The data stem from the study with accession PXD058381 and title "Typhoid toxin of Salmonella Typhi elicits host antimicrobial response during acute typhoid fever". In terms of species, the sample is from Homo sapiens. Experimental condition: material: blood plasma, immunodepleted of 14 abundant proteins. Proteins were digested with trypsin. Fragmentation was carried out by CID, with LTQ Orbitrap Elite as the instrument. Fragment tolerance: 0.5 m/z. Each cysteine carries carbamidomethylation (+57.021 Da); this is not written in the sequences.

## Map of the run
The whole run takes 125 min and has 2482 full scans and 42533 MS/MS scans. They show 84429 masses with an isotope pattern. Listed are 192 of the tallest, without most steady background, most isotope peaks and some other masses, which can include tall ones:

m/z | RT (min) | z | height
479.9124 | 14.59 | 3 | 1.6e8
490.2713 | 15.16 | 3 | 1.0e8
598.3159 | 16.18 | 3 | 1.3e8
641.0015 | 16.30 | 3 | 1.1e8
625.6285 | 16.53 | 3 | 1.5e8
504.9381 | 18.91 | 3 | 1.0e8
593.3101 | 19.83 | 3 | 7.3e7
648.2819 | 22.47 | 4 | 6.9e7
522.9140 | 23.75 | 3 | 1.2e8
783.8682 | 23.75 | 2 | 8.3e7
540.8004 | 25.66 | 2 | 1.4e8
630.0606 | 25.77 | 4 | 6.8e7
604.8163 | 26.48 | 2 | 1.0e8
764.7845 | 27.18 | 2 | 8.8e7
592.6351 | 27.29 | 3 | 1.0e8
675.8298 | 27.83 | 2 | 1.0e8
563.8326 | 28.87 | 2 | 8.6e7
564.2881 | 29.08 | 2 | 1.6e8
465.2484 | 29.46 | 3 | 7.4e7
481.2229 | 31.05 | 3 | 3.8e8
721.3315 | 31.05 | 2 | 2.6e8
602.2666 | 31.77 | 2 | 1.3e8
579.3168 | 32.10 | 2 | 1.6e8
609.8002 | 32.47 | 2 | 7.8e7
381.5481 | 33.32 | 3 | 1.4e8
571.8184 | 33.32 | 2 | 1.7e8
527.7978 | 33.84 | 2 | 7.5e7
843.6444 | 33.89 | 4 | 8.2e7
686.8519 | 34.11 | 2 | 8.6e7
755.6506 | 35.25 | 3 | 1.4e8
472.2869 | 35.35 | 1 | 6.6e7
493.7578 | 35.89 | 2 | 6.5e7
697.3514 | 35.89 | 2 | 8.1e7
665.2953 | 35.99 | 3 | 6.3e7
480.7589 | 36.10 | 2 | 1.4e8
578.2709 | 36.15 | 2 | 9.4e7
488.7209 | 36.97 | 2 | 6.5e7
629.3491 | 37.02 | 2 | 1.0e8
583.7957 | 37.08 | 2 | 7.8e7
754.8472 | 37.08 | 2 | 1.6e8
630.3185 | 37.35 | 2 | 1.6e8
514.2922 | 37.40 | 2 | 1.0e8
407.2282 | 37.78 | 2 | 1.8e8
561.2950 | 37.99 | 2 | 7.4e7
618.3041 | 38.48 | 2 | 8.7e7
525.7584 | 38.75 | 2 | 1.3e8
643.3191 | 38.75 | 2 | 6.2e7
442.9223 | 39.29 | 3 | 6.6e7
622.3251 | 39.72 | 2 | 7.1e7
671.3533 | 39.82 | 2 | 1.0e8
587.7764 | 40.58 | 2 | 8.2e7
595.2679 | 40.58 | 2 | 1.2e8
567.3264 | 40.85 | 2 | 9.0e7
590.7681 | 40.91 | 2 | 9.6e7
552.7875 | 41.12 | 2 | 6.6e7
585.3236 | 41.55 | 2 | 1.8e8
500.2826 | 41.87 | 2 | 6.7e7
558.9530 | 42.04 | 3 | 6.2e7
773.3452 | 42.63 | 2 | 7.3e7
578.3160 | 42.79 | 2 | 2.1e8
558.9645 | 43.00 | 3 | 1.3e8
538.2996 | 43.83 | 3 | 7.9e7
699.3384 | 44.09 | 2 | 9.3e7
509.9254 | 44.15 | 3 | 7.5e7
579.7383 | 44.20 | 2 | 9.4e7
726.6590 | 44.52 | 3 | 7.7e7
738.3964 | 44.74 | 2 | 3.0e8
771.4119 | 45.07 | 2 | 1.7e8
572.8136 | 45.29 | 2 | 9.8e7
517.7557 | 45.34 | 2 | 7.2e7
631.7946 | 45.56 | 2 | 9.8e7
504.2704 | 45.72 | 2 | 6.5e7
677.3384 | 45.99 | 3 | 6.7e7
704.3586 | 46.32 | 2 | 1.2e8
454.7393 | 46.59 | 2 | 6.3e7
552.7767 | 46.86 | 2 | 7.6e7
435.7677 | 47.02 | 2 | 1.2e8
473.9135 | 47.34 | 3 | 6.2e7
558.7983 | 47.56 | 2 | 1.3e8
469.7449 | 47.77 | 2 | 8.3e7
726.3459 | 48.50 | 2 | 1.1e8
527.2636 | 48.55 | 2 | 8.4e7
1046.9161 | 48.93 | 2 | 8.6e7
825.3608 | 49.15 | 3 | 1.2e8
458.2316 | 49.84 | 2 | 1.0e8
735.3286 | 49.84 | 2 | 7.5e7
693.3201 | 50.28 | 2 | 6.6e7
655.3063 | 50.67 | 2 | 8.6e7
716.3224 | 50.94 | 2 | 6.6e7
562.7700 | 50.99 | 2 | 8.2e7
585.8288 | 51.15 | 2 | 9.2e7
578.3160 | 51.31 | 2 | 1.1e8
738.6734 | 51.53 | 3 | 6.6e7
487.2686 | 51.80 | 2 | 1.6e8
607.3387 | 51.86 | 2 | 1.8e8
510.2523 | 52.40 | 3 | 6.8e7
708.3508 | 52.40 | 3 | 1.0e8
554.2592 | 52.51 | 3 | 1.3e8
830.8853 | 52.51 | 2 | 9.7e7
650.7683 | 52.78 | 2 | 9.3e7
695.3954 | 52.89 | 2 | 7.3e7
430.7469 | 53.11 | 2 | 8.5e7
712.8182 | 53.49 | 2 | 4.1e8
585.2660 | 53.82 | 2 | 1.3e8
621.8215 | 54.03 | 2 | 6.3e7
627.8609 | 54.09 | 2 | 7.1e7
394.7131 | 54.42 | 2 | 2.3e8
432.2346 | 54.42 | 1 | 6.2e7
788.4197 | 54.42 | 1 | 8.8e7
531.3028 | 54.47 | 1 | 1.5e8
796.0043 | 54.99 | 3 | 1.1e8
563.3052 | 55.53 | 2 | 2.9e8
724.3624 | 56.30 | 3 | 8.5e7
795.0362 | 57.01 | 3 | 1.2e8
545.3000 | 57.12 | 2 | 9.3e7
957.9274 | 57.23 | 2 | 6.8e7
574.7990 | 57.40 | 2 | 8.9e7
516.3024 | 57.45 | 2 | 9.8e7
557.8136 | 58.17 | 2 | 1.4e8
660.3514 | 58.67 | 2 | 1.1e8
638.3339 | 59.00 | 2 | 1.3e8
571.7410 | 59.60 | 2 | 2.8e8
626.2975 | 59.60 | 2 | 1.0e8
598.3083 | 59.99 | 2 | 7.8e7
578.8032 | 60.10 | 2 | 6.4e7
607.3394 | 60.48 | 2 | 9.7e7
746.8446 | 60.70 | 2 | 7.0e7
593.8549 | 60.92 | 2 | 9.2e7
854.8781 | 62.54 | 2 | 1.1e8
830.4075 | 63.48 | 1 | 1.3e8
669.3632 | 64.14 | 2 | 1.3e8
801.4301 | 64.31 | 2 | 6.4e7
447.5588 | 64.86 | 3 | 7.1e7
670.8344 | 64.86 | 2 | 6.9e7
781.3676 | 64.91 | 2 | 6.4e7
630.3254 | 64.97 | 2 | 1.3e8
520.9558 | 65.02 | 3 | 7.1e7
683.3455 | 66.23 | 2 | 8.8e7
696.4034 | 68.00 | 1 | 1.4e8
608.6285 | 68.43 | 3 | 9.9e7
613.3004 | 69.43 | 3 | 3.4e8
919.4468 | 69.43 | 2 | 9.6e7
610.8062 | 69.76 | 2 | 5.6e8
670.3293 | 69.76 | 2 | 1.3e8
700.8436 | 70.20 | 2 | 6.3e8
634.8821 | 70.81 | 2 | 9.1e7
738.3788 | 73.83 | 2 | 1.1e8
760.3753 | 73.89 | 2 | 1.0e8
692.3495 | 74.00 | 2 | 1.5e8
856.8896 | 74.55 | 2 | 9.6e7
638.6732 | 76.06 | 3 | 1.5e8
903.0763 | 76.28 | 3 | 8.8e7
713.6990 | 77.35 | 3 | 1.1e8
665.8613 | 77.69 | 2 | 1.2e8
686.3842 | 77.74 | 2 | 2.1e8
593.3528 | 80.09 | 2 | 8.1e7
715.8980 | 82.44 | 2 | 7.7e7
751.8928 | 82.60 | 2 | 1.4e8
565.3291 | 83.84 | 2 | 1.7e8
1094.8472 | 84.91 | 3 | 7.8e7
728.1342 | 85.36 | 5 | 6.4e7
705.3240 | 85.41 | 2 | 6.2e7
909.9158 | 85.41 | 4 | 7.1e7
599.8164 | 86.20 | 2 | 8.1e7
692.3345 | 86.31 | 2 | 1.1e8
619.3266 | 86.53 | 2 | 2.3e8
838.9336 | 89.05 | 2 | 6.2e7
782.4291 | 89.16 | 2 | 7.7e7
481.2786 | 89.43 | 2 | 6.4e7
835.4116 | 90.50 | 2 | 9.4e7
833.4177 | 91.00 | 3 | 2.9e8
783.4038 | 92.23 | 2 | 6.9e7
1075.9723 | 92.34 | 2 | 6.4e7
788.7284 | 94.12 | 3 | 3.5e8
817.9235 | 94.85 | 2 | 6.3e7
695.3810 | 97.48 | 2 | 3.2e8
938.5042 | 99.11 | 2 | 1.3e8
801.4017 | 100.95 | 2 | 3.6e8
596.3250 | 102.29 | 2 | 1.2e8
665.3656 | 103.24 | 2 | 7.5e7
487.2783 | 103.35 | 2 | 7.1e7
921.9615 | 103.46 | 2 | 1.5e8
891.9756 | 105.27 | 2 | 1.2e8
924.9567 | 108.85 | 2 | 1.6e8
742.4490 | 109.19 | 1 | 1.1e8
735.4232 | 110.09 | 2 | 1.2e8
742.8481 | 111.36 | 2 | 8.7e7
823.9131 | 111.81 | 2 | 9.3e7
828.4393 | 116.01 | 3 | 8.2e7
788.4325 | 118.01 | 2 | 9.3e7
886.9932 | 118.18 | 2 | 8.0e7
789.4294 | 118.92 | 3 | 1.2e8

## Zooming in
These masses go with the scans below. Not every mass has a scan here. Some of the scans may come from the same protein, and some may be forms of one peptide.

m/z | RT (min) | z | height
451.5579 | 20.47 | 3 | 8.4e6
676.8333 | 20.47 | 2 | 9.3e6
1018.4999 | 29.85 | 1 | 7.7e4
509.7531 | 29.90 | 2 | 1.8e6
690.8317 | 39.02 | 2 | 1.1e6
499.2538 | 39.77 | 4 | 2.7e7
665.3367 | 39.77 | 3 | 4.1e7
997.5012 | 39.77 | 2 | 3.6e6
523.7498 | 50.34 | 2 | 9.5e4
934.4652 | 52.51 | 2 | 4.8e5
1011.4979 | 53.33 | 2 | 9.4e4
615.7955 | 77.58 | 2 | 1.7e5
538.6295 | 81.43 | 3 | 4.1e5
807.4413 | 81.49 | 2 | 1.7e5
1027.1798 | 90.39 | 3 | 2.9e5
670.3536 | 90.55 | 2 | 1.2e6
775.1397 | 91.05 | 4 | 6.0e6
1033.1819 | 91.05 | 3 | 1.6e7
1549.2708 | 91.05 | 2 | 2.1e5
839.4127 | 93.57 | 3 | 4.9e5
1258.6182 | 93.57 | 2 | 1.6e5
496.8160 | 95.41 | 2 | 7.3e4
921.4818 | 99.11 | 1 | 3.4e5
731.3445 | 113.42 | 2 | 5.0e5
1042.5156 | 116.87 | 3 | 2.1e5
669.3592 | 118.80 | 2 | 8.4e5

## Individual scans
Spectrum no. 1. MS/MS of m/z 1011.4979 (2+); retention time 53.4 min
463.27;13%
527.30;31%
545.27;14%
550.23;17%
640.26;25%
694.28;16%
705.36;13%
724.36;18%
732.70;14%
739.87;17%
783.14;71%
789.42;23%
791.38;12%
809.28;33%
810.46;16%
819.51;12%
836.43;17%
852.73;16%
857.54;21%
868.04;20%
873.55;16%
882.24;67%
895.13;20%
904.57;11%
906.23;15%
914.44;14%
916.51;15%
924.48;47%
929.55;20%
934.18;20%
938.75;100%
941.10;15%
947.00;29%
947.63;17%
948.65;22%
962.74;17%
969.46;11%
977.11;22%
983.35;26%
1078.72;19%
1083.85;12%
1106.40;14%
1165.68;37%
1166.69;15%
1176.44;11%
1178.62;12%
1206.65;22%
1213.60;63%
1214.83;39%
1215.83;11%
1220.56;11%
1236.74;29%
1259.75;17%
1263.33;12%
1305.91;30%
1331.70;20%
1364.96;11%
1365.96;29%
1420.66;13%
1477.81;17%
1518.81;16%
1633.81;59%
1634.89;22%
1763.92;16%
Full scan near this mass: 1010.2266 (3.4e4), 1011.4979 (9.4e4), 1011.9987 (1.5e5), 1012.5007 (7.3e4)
Peptide call: [Formyl]-ENADSLQASLRPHADELK, probability 0.85
Identified fragments:
527.30  b5-H2O
545.27  b5
640.26  b6-H2O
724.36  b13++
783.14  y14++
809.28  y7
810.46  y7 isotope
857.54  b8
882.24  b16++
938.75  b17++
947.63  y8-H2O
1078.72  y9
1165.68  y10
1166.69  y10 isotope
1213.60  b11
1236.74  y11
1477.81  y13
1518.81  b14
1633.81  b15
1634.89  b15 isotope

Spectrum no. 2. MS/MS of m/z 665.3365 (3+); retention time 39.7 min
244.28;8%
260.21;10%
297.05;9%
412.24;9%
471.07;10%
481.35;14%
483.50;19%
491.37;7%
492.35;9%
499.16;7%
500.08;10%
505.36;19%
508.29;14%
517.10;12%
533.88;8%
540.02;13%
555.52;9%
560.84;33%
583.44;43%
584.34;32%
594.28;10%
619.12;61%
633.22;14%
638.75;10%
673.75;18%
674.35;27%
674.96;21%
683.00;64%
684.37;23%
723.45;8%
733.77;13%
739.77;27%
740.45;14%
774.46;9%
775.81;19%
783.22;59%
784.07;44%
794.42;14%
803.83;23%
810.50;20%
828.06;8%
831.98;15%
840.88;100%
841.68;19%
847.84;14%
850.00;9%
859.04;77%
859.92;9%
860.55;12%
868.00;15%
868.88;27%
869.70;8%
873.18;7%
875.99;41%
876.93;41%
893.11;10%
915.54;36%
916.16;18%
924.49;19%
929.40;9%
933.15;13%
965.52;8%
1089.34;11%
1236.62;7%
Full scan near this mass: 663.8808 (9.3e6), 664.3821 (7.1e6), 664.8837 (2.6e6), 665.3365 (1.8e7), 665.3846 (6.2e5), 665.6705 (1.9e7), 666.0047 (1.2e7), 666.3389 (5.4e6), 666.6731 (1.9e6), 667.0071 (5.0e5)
Against scan 1, this peptide measures about 27.99 Da lighter. The peaks in common include that scan's y11 and y14++. Moved by the same mass, divided by the ion's charge: scan 1's b5 to 517.10, b16++ to 868.00.
Peptide call: ENADSLQASLRPHADELK, probability 0.99
Identified fragments:
244.28  b2
260.21  y2
297.05  b3-H2O
412.24  b4-H2O
483.50  y8++
499.16  b5-H2O
500.08  b5-NH3
517.10  b5
540.02  y9++
560.84  y15+++
583.44  y10++
619.12  y11++
683.00  y12++
739.77  y13++
783.22  y14++
794.42  b15-H2O++
803.83  b15++
840.88  y15++
859.04  b16-H2O++
868.00  b16++
875.99  y16++
915.54  b17-H2O++
933.15  y17++
965.52  y8
1236.62  y11

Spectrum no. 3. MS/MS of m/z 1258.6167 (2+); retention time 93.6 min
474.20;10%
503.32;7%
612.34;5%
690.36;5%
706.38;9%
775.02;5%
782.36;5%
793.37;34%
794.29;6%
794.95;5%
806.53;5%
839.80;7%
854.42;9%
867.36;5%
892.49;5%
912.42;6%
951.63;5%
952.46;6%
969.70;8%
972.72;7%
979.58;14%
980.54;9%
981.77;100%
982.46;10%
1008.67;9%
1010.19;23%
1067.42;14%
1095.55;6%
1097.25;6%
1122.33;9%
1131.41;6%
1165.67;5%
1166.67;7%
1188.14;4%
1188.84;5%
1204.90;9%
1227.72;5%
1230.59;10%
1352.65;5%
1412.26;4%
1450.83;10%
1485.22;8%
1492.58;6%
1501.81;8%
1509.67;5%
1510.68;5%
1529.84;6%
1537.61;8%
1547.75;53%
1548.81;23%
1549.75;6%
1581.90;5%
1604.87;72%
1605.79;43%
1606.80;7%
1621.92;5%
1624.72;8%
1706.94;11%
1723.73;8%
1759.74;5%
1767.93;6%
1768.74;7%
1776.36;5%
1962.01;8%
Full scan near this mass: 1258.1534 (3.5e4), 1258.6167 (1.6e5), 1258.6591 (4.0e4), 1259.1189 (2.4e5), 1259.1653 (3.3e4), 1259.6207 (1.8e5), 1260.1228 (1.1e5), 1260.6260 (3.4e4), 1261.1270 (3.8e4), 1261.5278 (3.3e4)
Peptide call: AALQGGGPPYGPPSTWSVSTMDALR, probability 0.99
Identified fragments:
474.20  y4
706.38  y6
793.37  y7
794.29  y7 isotope
892.49  y8
912.42  b10
951.63  b11-H2O
952.46  b11-NH3
969.70  b11
979.58  y9
980.54  y9 isotope
981.77  y18++
1010.19  y19++
1067.42  y21++
1122.33  y22-H2O++
1165.67  y10
1450.83  y13
1509.67  a16
1529.84  y14-H2O
1537.61  b16
1547.75  y14
1548.81  y14 isotope
1604.87  y15
1605.79  y15 isotope
1624.72  b17
1706.94  b18-NH3
1723.73  b18
1767.93  y16
1768.74  y16 isotope
1962.01  y18

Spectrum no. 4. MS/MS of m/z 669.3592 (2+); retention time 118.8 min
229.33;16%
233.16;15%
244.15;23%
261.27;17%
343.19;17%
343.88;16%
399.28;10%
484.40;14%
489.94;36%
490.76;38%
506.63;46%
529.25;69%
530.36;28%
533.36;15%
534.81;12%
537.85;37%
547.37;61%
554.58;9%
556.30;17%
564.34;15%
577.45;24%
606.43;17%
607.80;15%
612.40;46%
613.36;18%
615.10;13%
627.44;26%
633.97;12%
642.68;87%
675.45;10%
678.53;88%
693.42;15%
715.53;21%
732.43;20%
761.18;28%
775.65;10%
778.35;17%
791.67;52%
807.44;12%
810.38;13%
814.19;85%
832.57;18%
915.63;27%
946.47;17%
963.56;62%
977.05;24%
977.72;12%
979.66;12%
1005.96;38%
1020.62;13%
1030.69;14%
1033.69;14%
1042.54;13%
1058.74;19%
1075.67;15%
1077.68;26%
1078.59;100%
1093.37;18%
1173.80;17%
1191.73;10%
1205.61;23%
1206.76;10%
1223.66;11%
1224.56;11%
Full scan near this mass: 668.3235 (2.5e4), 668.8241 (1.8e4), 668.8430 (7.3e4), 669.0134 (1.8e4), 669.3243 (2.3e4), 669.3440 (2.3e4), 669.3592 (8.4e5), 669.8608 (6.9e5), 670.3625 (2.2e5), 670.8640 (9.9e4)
Peptide call: [Formyl]-GSSTWLTAFVLK, probability 0.50 or GSST[Formyl]WLTAFVLK, probability 0.25 or GS[Formyl]STWLTAFVLK, probability 0.05 or GSS[Formyl]TWLTAFVLK, probability 0.05
Positional isomers that this scan does not fully resolve.
Identified fragments, assuming the first:
343.19  b4-H2O
506.63  y4
529.25  b5-H2O
530.36  b5-H2O isotope
547.37  b5
577.45  y5
678.53  y6
791.67  y7
832.57  b8
977.72  y8
979.66  b9
1078.59  y9 or b10
1173.80  b11-H2O
1191.73  b11

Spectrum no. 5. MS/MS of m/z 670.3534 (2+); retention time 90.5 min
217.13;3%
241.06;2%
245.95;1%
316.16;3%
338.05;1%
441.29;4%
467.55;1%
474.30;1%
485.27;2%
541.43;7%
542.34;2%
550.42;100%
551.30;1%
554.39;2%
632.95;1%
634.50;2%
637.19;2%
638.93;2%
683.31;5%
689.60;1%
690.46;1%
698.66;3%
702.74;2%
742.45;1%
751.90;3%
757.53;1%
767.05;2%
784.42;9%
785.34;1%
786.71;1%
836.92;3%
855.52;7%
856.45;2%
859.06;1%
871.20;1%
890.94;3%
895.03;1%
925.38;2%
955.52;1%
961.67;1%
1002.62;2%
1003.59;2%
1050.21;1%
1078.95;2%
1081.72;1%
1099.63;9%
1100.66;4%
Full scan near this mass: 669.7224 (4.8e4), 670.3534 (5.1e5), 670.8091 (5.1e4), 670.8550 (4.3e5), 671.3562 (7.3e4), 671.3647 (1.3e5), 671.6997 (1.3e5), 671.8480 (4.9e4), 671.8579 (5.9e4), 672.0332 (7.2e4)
Peptide call: [Formyl]-LVPFATELHER, probability 0.85
Identified fragments:
441.29  y3
541.43  y9-H2O++
550.42  y9++
554.39  y4
683.31  y5
784.42  y6
785.34  y6 isotope
855.52  y7
856.45  y7 isotope
1099.63  y9
1100.66  y9 isotope

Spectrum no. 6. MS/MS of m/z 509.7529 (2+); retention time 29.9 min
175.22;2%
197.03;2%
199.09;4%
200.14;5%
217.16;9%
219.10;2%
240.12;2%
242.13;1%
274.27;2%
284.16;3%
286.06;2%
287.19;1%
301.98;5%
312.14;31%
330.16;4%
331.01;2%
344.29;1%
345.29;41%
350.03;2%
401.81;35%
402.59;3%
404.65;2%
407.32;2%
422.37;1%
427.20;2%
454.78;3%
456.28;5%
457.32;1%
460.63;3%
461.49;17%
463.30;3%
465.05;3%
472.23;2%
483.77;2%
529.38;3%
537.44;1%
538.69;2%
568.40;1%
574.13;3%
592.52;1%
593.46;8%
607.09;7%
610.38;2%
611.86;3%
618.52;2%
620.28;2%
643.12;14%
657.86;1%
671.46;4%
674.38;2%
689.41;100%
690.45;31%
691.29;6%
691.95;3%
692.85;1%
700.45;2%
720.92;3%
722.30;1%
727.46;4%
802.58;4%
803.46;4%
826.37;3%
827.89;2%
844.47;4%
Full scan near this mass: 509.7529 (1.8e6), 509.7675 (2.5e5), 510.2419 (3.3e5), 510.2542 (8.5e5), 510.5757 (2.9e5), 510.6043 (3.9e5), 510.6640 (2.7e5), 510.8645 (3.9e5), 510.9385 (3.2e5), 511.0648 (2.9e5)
Peptide call: DTLPSCAVR, probability 0.99
Identified fragments:
199.09  b2-H2O
217.16  b2
312.14  b3-H2O
330.16  b3
345.29  y3
401.81  y7++
671.46  y6-H2O
689.41  y6
690.45  y6 isotope
727.46  b7-H2O
802.58  y7
826.37  b8-H2O
844.47  b8

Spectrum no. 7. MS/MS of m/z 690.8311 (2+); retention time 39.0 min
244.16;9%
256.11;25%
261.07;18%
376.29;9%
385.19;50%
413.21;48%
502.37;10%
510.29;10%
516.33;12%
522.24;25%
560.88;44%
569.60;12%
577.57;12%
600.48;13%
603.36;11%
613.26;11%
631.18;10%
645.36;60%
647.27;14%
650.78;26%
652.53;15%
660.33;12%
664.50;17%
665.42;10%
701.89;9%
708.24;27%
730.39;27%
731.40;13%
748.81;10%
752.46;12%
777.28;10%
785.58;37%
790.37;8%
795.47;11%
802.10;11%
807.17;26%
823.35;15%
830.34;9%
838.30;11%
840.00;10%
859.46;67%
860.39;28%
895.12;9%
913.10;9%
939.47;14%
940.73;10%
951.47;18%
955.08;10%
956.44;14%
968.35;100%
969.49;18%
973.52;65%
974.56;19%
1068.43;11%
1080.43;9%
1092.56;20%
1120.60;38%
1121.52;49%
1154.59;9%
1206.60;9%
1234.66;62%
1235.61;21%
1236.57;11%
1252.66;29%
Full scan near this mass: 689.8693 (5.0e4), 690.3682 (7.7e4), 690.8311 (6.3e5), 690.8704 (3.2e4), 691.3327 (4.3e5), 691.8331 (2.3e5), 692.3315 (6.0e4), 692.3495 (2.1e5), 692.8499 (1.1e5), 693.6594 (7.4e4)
Peptide call: [Formyl]-RVEPYGENFNK, probability 0.65
Identified fragments:
244.16  y2-NH3
256.11  a2
261.07  y2
385.19  a3
413.21  b3
510.29  b4
522.24  y4
560.88  b9++
708.24  y6
730.39  b6
731.40  b6 isotope
859.46  b7
860.39  b7 isotope
951.47  y8-NH3
956.44  b8-NH3
968.35  y8
969.49  y8 isotope
973.52  b8
974.56  b8 isotope
1080.43  y9-NH3
1120.60  b9
1234.66  b10
1235.61  b10 isotope

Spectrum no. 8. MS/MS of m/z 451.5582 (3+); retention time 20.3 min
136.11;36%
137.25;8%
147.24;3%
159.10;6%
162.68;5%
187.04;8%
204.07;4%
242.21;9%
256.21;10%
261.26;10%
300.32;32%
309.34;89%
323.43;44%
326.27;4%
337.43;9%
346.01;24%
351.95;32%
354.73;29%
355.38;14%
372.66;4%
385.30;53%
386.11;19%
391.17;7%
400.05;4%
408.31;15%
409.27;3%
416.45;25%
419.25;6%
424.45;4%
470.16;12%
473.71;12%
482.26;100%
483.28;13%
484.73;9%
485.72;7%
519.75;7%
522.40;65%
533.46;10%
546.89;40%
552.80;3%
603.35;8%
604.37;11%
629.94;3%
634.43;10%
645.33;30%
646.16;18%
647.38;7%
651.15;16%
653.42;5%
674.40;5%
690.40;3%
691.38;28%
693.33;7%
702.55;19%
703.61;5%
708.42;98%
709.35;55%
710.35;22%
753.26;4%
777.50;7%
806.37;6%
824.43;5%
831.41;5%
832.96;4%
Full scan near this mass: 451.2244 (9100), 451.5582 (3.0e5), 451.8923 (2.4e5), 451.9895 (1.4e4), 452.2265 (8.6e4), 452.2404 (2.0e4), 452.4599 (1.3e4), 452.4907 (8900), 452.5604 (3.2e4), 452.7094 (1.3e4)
Peptide call: RVEPYGENFNK, probability 0.99
Identified fragments:
136.11  imm(Y)
147.24  y1
256.21  b2
261.26  y2
323.43  b5++
326.27  y5++
351.95  b6++
354.73  y6++
385.30  b3
386.11  b3 isotope
408.31  y3
409.27  y3 isotope
416.45  b7++
473.71  b8++
482.26  b4
483.28  b4 isotope
484.73  y8++
522.40  y4
546.89  b9++
645.33  b5
690.40  y6-H2O
691.38  y6-NH3
702.55  b6
703.61  b6 isotope
708.42  y6
709.35  y6 isotope
831.41  b7

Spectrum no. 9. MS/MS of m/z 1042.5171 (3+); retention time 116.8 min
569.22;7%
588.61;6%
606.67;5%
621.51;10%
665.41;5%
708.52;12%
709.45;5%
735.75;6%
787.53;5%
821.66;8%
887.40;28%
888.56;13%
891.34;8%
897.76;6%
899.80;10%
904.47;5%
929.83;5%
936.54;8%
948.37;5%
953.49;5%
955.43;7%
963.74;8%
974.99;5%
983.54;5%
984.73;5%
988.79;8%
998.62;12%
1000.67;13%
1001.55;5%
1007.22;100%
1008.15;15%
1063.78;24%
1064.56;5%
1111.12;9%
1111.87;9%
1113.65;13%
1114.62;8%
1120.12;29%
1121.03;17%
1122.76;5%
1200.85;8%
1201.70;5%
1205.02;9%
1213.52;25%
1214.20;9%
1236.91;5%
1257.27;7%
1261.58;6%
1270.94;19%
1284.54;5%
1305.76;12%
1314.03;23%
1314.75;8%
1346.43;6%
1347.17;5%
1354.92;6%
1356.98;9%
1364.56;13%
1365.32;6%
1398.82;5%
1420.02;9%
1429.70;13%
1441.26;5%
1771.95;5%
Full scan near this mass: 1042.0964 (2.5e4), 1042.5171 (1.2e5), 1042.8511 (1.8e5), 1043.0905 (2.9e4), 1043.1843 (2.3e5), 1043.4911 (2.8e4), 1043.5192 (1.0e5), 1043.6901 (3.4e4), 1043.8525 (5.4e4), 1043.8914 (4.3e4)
Peptide call: [Formyl]-LQETSNWLLSQQQADGSFQDLSPVIHR, probability 0.85
Identified fragments:
621.51  y5
708.52  y6
709.45  y6 isotope
821.66  y7
887.40  b7
888.56  b7 isotope
899.80  y16++
936.54  y8
963.74  y17++
983.54  b8-NH3
1000.67  b8
1001.55  b8 isotope
1007.22  y18++
1063.78  y19++
1111.12  y20-H2O++
1113.65  b9
1114.62  b9 isotope
1120.12  y20++
1200.85  b21-H2O++ or b10
1213.52  y21++
1314.03  y23++
1364.56  y24++
1398.82  b25-H2O++
1420.02  y25-H2O++

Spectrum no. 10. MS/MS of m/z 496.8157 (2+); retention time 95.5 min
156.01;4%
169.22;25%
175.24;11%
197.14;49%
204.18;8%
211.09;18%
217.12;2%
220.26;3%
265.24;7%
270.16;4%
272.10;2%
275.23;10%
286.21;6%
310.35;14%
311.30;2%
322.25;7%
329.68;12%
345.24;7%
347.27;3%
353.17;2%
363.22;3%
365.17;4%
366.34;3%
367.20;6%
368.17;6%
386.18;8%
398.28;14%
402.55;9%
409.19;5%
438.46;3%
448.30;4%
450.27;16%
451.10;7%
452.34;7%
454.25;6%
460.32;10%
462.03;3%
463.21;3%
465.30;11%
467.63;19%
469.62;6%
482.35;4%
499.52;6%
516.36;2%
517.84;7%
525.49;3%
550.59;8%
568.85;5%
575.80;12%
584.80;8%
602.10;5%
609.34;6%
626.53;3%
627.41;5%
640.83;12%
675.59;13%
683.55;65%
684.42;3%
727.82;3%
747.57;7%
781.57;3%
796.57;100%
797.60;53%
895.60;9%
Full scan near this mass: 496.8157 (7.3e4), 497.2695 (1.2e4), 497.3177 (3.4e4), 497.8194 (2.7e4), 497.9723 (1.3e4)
Peptide call: PVLGQPIIR, probability 0.98
Identified fragments:
169.22  a2
175.24  y1
197.14  b2
310.35  b3
367.20  b4
626.53  y5
683.55  y6
684.42  y6 isotope
796.57  y7
797.60  y7 isotope
895.60  y8

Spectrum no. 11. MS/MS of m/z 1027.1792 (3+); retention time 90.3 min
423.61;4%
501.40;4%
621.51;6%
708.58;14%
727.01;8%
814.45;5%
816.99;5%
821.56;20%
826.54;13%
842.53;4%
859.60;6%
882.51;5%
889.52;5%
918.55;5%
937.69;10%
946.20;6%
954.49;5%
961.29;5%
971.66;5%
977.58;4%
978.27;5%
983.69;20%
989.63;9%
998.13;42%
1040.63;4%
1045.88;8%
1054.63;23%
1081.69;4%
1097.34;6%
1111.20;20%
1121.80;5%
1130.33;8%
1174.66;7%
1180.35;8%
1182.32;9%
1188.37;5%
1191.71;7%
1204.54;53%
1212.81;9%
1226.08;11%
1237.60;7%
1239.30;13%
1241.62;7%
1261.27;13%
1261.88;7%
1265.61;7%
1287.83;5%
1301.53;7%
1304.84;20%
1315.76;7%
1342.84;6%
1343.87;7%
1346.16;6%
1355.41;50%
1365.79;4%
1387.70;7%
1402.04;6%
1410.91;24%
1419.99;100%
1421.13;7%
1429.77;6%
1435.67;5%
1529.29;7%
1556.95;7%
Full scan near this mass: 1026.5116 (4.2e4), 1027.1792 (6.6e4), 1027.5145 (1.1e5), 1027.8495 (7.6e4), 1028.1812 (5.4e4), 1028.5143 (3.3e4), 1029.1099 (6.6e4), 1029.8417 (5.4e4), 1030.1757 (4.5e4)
Relative to scan 9, this peptide measures about 46.01 Da lighter. Recurring here: that scan's y5, y6 and y7.
Peptide call: LQETSNWLLSQQQADGSFQD[Dehydrated]LSPVIHR, probability 0.65 or LQETSNWLLSQQQAD[Dehydrated]GSFQDLSPVIHR, probability 0.20
Positional isomers that this scan does not fully resolve.
Identified fragments, assuming the first:
621.51  y5
708.58  y6
727.01  y13++
821.56  y7
826.54  y15++
842.53  b7-NH3
859.60  b7
918.55  y8
998.13  y18++
1045.88  y19-H2O++
1054.63  y19++
1081.69  b19++
1111.20  y20++
1130.33  b20++
1204.54  y21++
1261.27  y22++
1304.84  y23++
1355.41  y24++
1410.91  b12-H2O or y25-H2O++
1419.99  y25++
1556.95  b13

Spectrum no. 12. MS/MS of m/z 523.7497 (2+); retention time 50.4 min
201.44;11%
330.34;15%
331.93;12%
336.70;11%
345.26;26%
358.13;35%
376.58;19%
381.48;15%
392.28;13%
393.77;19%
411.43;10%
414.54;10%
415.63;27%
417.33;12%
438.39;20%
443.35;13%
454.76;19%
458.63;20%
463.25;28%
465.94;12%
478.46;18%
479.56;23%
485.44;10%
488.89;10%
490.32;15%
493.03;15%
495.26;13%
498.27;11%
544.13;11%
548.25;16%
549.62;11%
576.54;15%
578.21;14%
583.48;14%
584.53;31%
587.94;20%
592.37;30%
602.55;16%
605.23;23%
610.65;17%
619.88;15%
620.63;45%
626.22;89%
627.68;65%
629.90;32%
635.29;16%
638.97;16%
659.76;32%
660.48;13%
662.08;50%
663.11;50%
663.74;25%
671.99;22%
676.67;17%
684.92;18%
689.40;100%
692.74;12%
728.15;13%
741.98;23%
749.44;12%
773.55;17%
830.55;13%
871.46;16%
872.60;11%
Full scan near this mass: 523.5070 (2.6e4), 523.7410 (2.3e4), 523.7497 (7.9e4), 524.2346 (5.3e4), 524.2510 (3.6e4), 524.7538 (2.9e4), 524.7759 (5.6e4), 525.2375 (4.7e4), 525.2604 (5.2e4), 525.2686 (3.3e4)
Peptide call: no confident match

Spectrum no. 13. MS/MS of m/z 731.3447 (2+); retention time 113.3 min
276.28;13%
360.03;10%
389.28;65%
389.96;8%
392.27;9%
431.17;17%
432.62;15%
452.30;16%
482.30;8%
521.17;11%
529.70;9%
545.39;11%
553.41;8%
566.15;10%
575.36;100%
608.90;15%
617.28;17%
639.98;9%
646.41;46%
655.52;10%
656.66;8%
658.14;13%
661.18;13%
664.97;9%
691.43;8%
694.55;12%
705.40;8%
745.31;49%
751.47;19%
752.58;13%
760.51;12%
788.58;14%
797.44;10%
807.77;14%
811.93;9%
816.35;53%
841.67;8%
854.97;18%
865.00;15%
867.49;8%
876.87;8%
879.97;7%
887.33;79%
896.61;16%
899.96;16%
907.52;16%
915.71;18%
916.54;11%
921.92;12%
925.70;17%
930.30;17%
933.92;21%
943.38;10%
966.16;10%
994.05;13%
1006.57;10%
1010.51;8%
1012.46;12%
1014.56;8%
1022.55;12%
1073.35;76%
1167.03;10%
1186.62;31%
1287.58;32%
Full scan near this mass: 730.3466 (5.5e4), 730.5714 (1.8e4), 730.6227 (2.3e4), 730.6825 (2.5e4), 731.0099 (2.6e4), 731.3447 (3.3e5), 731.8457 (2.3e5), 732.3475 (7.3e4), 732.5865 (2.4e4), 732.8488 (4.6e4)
Peptide call: [Formyl]-AEMADQAAAWLTR, probability 0.90
Identified fragments:
276.28  y2
360.03  b3
389.28  y3
431.17  b4
575.36  y4
646.41  y5
745.31  b7
788.58  y7
816.35  b8
887.33  b9
916.54  y8
1014.56  y9-NH3
1073.35  b10
1186.62  b11
1287.58  b12

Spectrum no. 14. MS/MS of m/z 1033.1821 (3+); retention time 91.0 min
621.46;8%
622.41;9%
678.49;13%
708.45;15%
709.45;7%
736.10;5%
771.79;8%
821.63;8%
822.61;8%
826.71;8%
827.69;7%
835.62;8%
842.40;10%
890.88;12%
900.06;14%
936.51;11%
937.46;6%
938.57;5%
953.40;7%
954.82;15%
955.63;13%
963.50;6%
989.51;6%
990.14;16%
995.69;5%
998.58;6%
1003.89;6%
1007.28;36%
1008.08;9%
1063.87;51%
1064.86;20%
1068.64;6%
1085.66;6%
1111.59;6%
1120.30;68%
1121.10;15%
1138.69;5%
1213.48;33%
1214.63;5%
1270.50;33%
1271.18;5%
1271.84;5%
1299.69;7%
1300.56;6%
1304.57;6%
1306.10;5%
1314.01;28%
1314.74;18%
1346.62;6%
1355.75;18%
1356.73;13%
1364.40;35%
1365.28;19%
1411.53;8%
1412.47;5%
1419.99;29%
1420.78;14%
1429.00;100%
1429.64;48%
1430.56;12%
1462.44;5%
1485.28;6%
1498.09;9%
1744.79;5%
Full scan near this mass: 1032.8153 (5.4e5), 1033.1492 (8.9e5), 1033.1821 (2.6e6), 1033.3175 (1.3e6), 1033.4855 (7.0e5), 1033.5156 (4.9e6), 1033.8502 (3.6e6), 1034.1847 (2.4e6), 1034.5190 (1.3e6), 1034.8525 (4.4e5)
Against scan 9, this peptide measures about 28.01 Da lighter. Shared peaks include scan 9's y8, y17++, y18++, y19++, y20++, y21++, y23++ and y24++. Moved by the same mass: that scan's b9 to 1085.66.
Peptide call: LQETSNWLLSQQQADGSFQDLSPVIHR, probability 0.99
Identified fragments:
621.46  y5
678.49  y12++
708.45  y6
709.45  y6 isotope
736.10  y13++
771.79  y14++
821.63  y7
826.71  y15-H2O++
835.62  y15++
842.40  b7-NH3
936.51  y8
937.46  y8 isotope
963.50  y17++
1007.28  y18++
1063.87  y19++
1068.64  b9-NH3
1085.66  b9
1120.30  y20++
1213.48  y21++
1270.50  y22++
1314.01  y23++
1355.75  y12
1356.73  y12 isotope
1364.40  y24++
1419.99  y25-H2O++
1429.00  y25++
1462.44  b26++

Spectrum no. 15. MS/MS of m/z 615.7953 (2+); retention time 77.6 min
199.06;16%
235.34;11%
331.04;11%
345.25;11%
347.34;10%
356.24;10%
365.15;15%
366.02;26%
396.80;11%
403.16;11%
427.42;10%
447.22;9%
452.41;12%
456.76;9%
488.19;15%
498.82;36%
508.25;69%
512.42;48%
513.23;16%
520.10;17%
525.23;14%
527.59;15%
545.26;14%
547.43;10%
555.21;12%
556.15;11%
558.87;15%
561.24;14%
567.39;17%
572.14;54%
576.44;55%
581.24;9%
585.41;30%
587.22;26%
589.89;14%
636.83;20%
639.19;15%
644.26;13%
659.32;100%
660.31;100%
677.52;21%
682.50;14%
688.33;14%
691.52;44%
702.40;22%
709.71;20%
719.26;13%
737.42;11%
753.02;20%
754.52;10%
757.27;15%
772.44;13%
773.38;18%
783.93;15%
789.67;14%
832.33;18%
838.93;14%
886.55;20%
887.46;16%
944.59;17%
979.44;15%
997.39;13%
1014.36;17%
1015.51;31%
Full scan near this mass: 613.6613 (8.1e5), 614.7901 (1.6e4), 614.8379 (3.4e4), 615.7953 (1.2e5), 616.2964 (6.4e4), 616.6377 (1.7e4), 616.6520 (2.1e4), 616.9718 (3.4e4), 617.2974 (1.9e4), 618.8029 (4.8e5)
Peptide call: DTQNIFFMSK, probability 0.99
Identified fragments:
199.06  b2-H2O
345.25  b3
365.15  y3
508.25  y8++
512.42  y4
513.23  y4 isotope
555.21  b5-NH3
572.14  b5
659.32  y5
702.40  b6-NH3
719.26  b6
772.44  y6
886.55  y7
979.44  b8-H2O
997.39  b8
1014.36  y8

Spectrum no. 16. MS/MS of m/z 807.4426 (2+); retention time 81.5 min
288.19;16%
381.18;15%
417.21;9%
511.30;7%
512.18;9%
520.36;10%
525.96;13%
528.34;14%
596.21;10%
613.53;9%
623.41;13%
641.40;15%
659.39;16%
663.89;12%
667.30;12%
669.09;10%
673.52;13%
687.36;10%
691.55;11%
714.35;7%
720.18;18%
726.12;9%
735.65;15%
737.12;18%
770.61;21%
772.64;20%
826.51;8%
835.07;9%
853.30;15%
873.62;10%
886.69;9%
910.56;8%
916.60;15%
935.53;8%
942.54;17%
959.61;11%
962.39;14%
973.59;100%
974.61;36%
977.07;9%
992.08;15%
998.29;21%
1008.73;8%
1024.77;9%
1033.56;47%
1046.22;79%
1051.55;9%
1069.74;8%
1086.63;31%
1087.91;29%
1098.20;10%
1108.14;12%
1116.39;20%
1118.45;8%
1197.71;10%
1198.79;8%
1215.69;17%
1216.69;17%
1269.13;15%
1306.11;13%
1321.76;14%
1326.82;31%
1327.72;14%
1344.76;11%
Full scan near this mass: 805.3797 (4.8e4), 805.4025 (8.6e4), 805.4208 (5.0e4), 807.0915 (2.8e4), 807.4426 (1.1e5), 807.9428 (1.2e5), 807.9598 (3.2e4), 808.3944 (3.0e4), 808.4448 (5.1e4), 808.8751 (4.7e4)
Peptide call: [Formyl]-LKEEIGKELEELR, probability 0.85
Identified fragments:
288.19  y2
381.18  b3-H2O
417.21  y3
511.30  b4-NH3
528.34  b4
623.41  b5-H2O
641.40  b5
659.39  y5
663.89  b11++ or y11-H2O++
737.12  y12++
826.51  b7
916.60  y7
973.59  y8
974.61  y8 isotope
1051.55  b9-NH3
1069.74  y9-NH3
1086.63  y9
1197.71  b10
1198.79  b10 isotope
1215.69  y10
1326.82  b11
1344.76  y11

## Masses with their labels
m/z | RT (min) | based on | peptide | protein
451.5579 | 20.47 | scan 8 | RVEPYGENFNK | APOA4
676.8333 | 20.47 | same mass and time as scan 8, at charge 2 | RVEPYGENFNK | APOA4
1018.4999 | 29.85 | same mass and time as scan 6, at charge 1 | DTLPSCAVR | PGLYRP2
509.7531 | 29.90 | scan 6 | DTLPSCAVR | PGLYRP2
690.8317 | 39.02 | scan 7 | [Formyl]-RVEPYGENFNK (uncertain) | APOA4, if the peptide is right
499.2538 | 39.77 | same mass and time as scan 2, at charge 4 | ENADSLQASLRPHADELK | APOA4
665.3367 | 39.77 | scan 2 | ENADSLQASLRPHADELK | APOA4
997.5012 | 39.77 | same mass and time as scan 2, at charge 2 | ENADSLQASLRPHADELK | APOA4
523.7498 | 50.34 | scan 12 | unassigned | -
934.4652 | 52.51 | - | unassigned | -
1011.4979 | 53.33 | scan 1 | [Formyl]-ENADSLQASLRPHADELK | APOA4
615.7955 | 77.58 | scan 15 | DTQNIFFMSK | SERPINA3
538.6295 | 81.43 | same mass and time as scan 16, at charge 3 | [Formyl]-LKEEIGKELEELR | APOA4
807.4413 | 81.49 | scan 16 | [Formyl]-LKEEIGKELEELR | APOA4
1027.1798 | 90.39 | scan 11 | LQETSNWLLSQQQADGSFQD[Dehydrated]LSPVIHR (site uncertain) | C4B
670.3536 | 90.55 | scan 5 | [Formyl]-LVPFATELHER | APOA4
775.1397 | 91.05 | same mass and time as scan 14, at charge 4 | LQETSNWLLSQQQADGSFQDLSPVIHR | C4B
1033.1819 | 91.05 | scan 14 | LQETSNWLLSQQQADGSFQDLSPVIHR | C4B
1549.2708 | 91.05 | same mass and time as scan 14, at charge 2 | LQETSNWLLSQQQADGSFQDLSPVIHR | C4B
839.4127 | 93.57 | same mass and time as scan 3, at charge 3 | AALQGGGPPYGPPSTWSVSTMDALR | MSLN
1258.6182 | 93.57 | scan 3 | AALQGGGPPYGPPSTWSVSTMDALR | MSLN
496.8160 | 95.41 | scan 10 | PVLGQPIIR | MSLN
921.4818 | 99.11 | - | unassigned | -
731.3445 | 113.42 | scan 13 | [Formyl]-AEMADQAAAWLTR | C4B
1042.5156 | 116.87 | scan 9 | [Formyl]-LQETSNWLLSQQQADGSFQDLSPVIHR | C4B
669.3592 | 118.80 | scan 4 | [Formyl]-GSSTWLTAFVLK (site uncertain) | C4B

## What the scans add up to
- Scans 1, 2, 5, 8 and 16: 4 peptides of Apolipoprotein A-IV (APOA4, P06727). These scans cover residues 80-90, 98-110, 170-187 and 306-316 of its 396 residues. Scan 7 may belong here too.
- Scans 3 and 10: 2 peptides of Mesothelin (MSLN, Q13421). These scans cover residues 225-249 and 253-261 of its 630 residues.
- Scans 4, 9, 11, 13 and 14: 3 peptides of Complement C4-B (C4B, P0C0L5). These scans cover residues 1073-1084, 1100-1126 and 1279-1291 of its 1744 residues.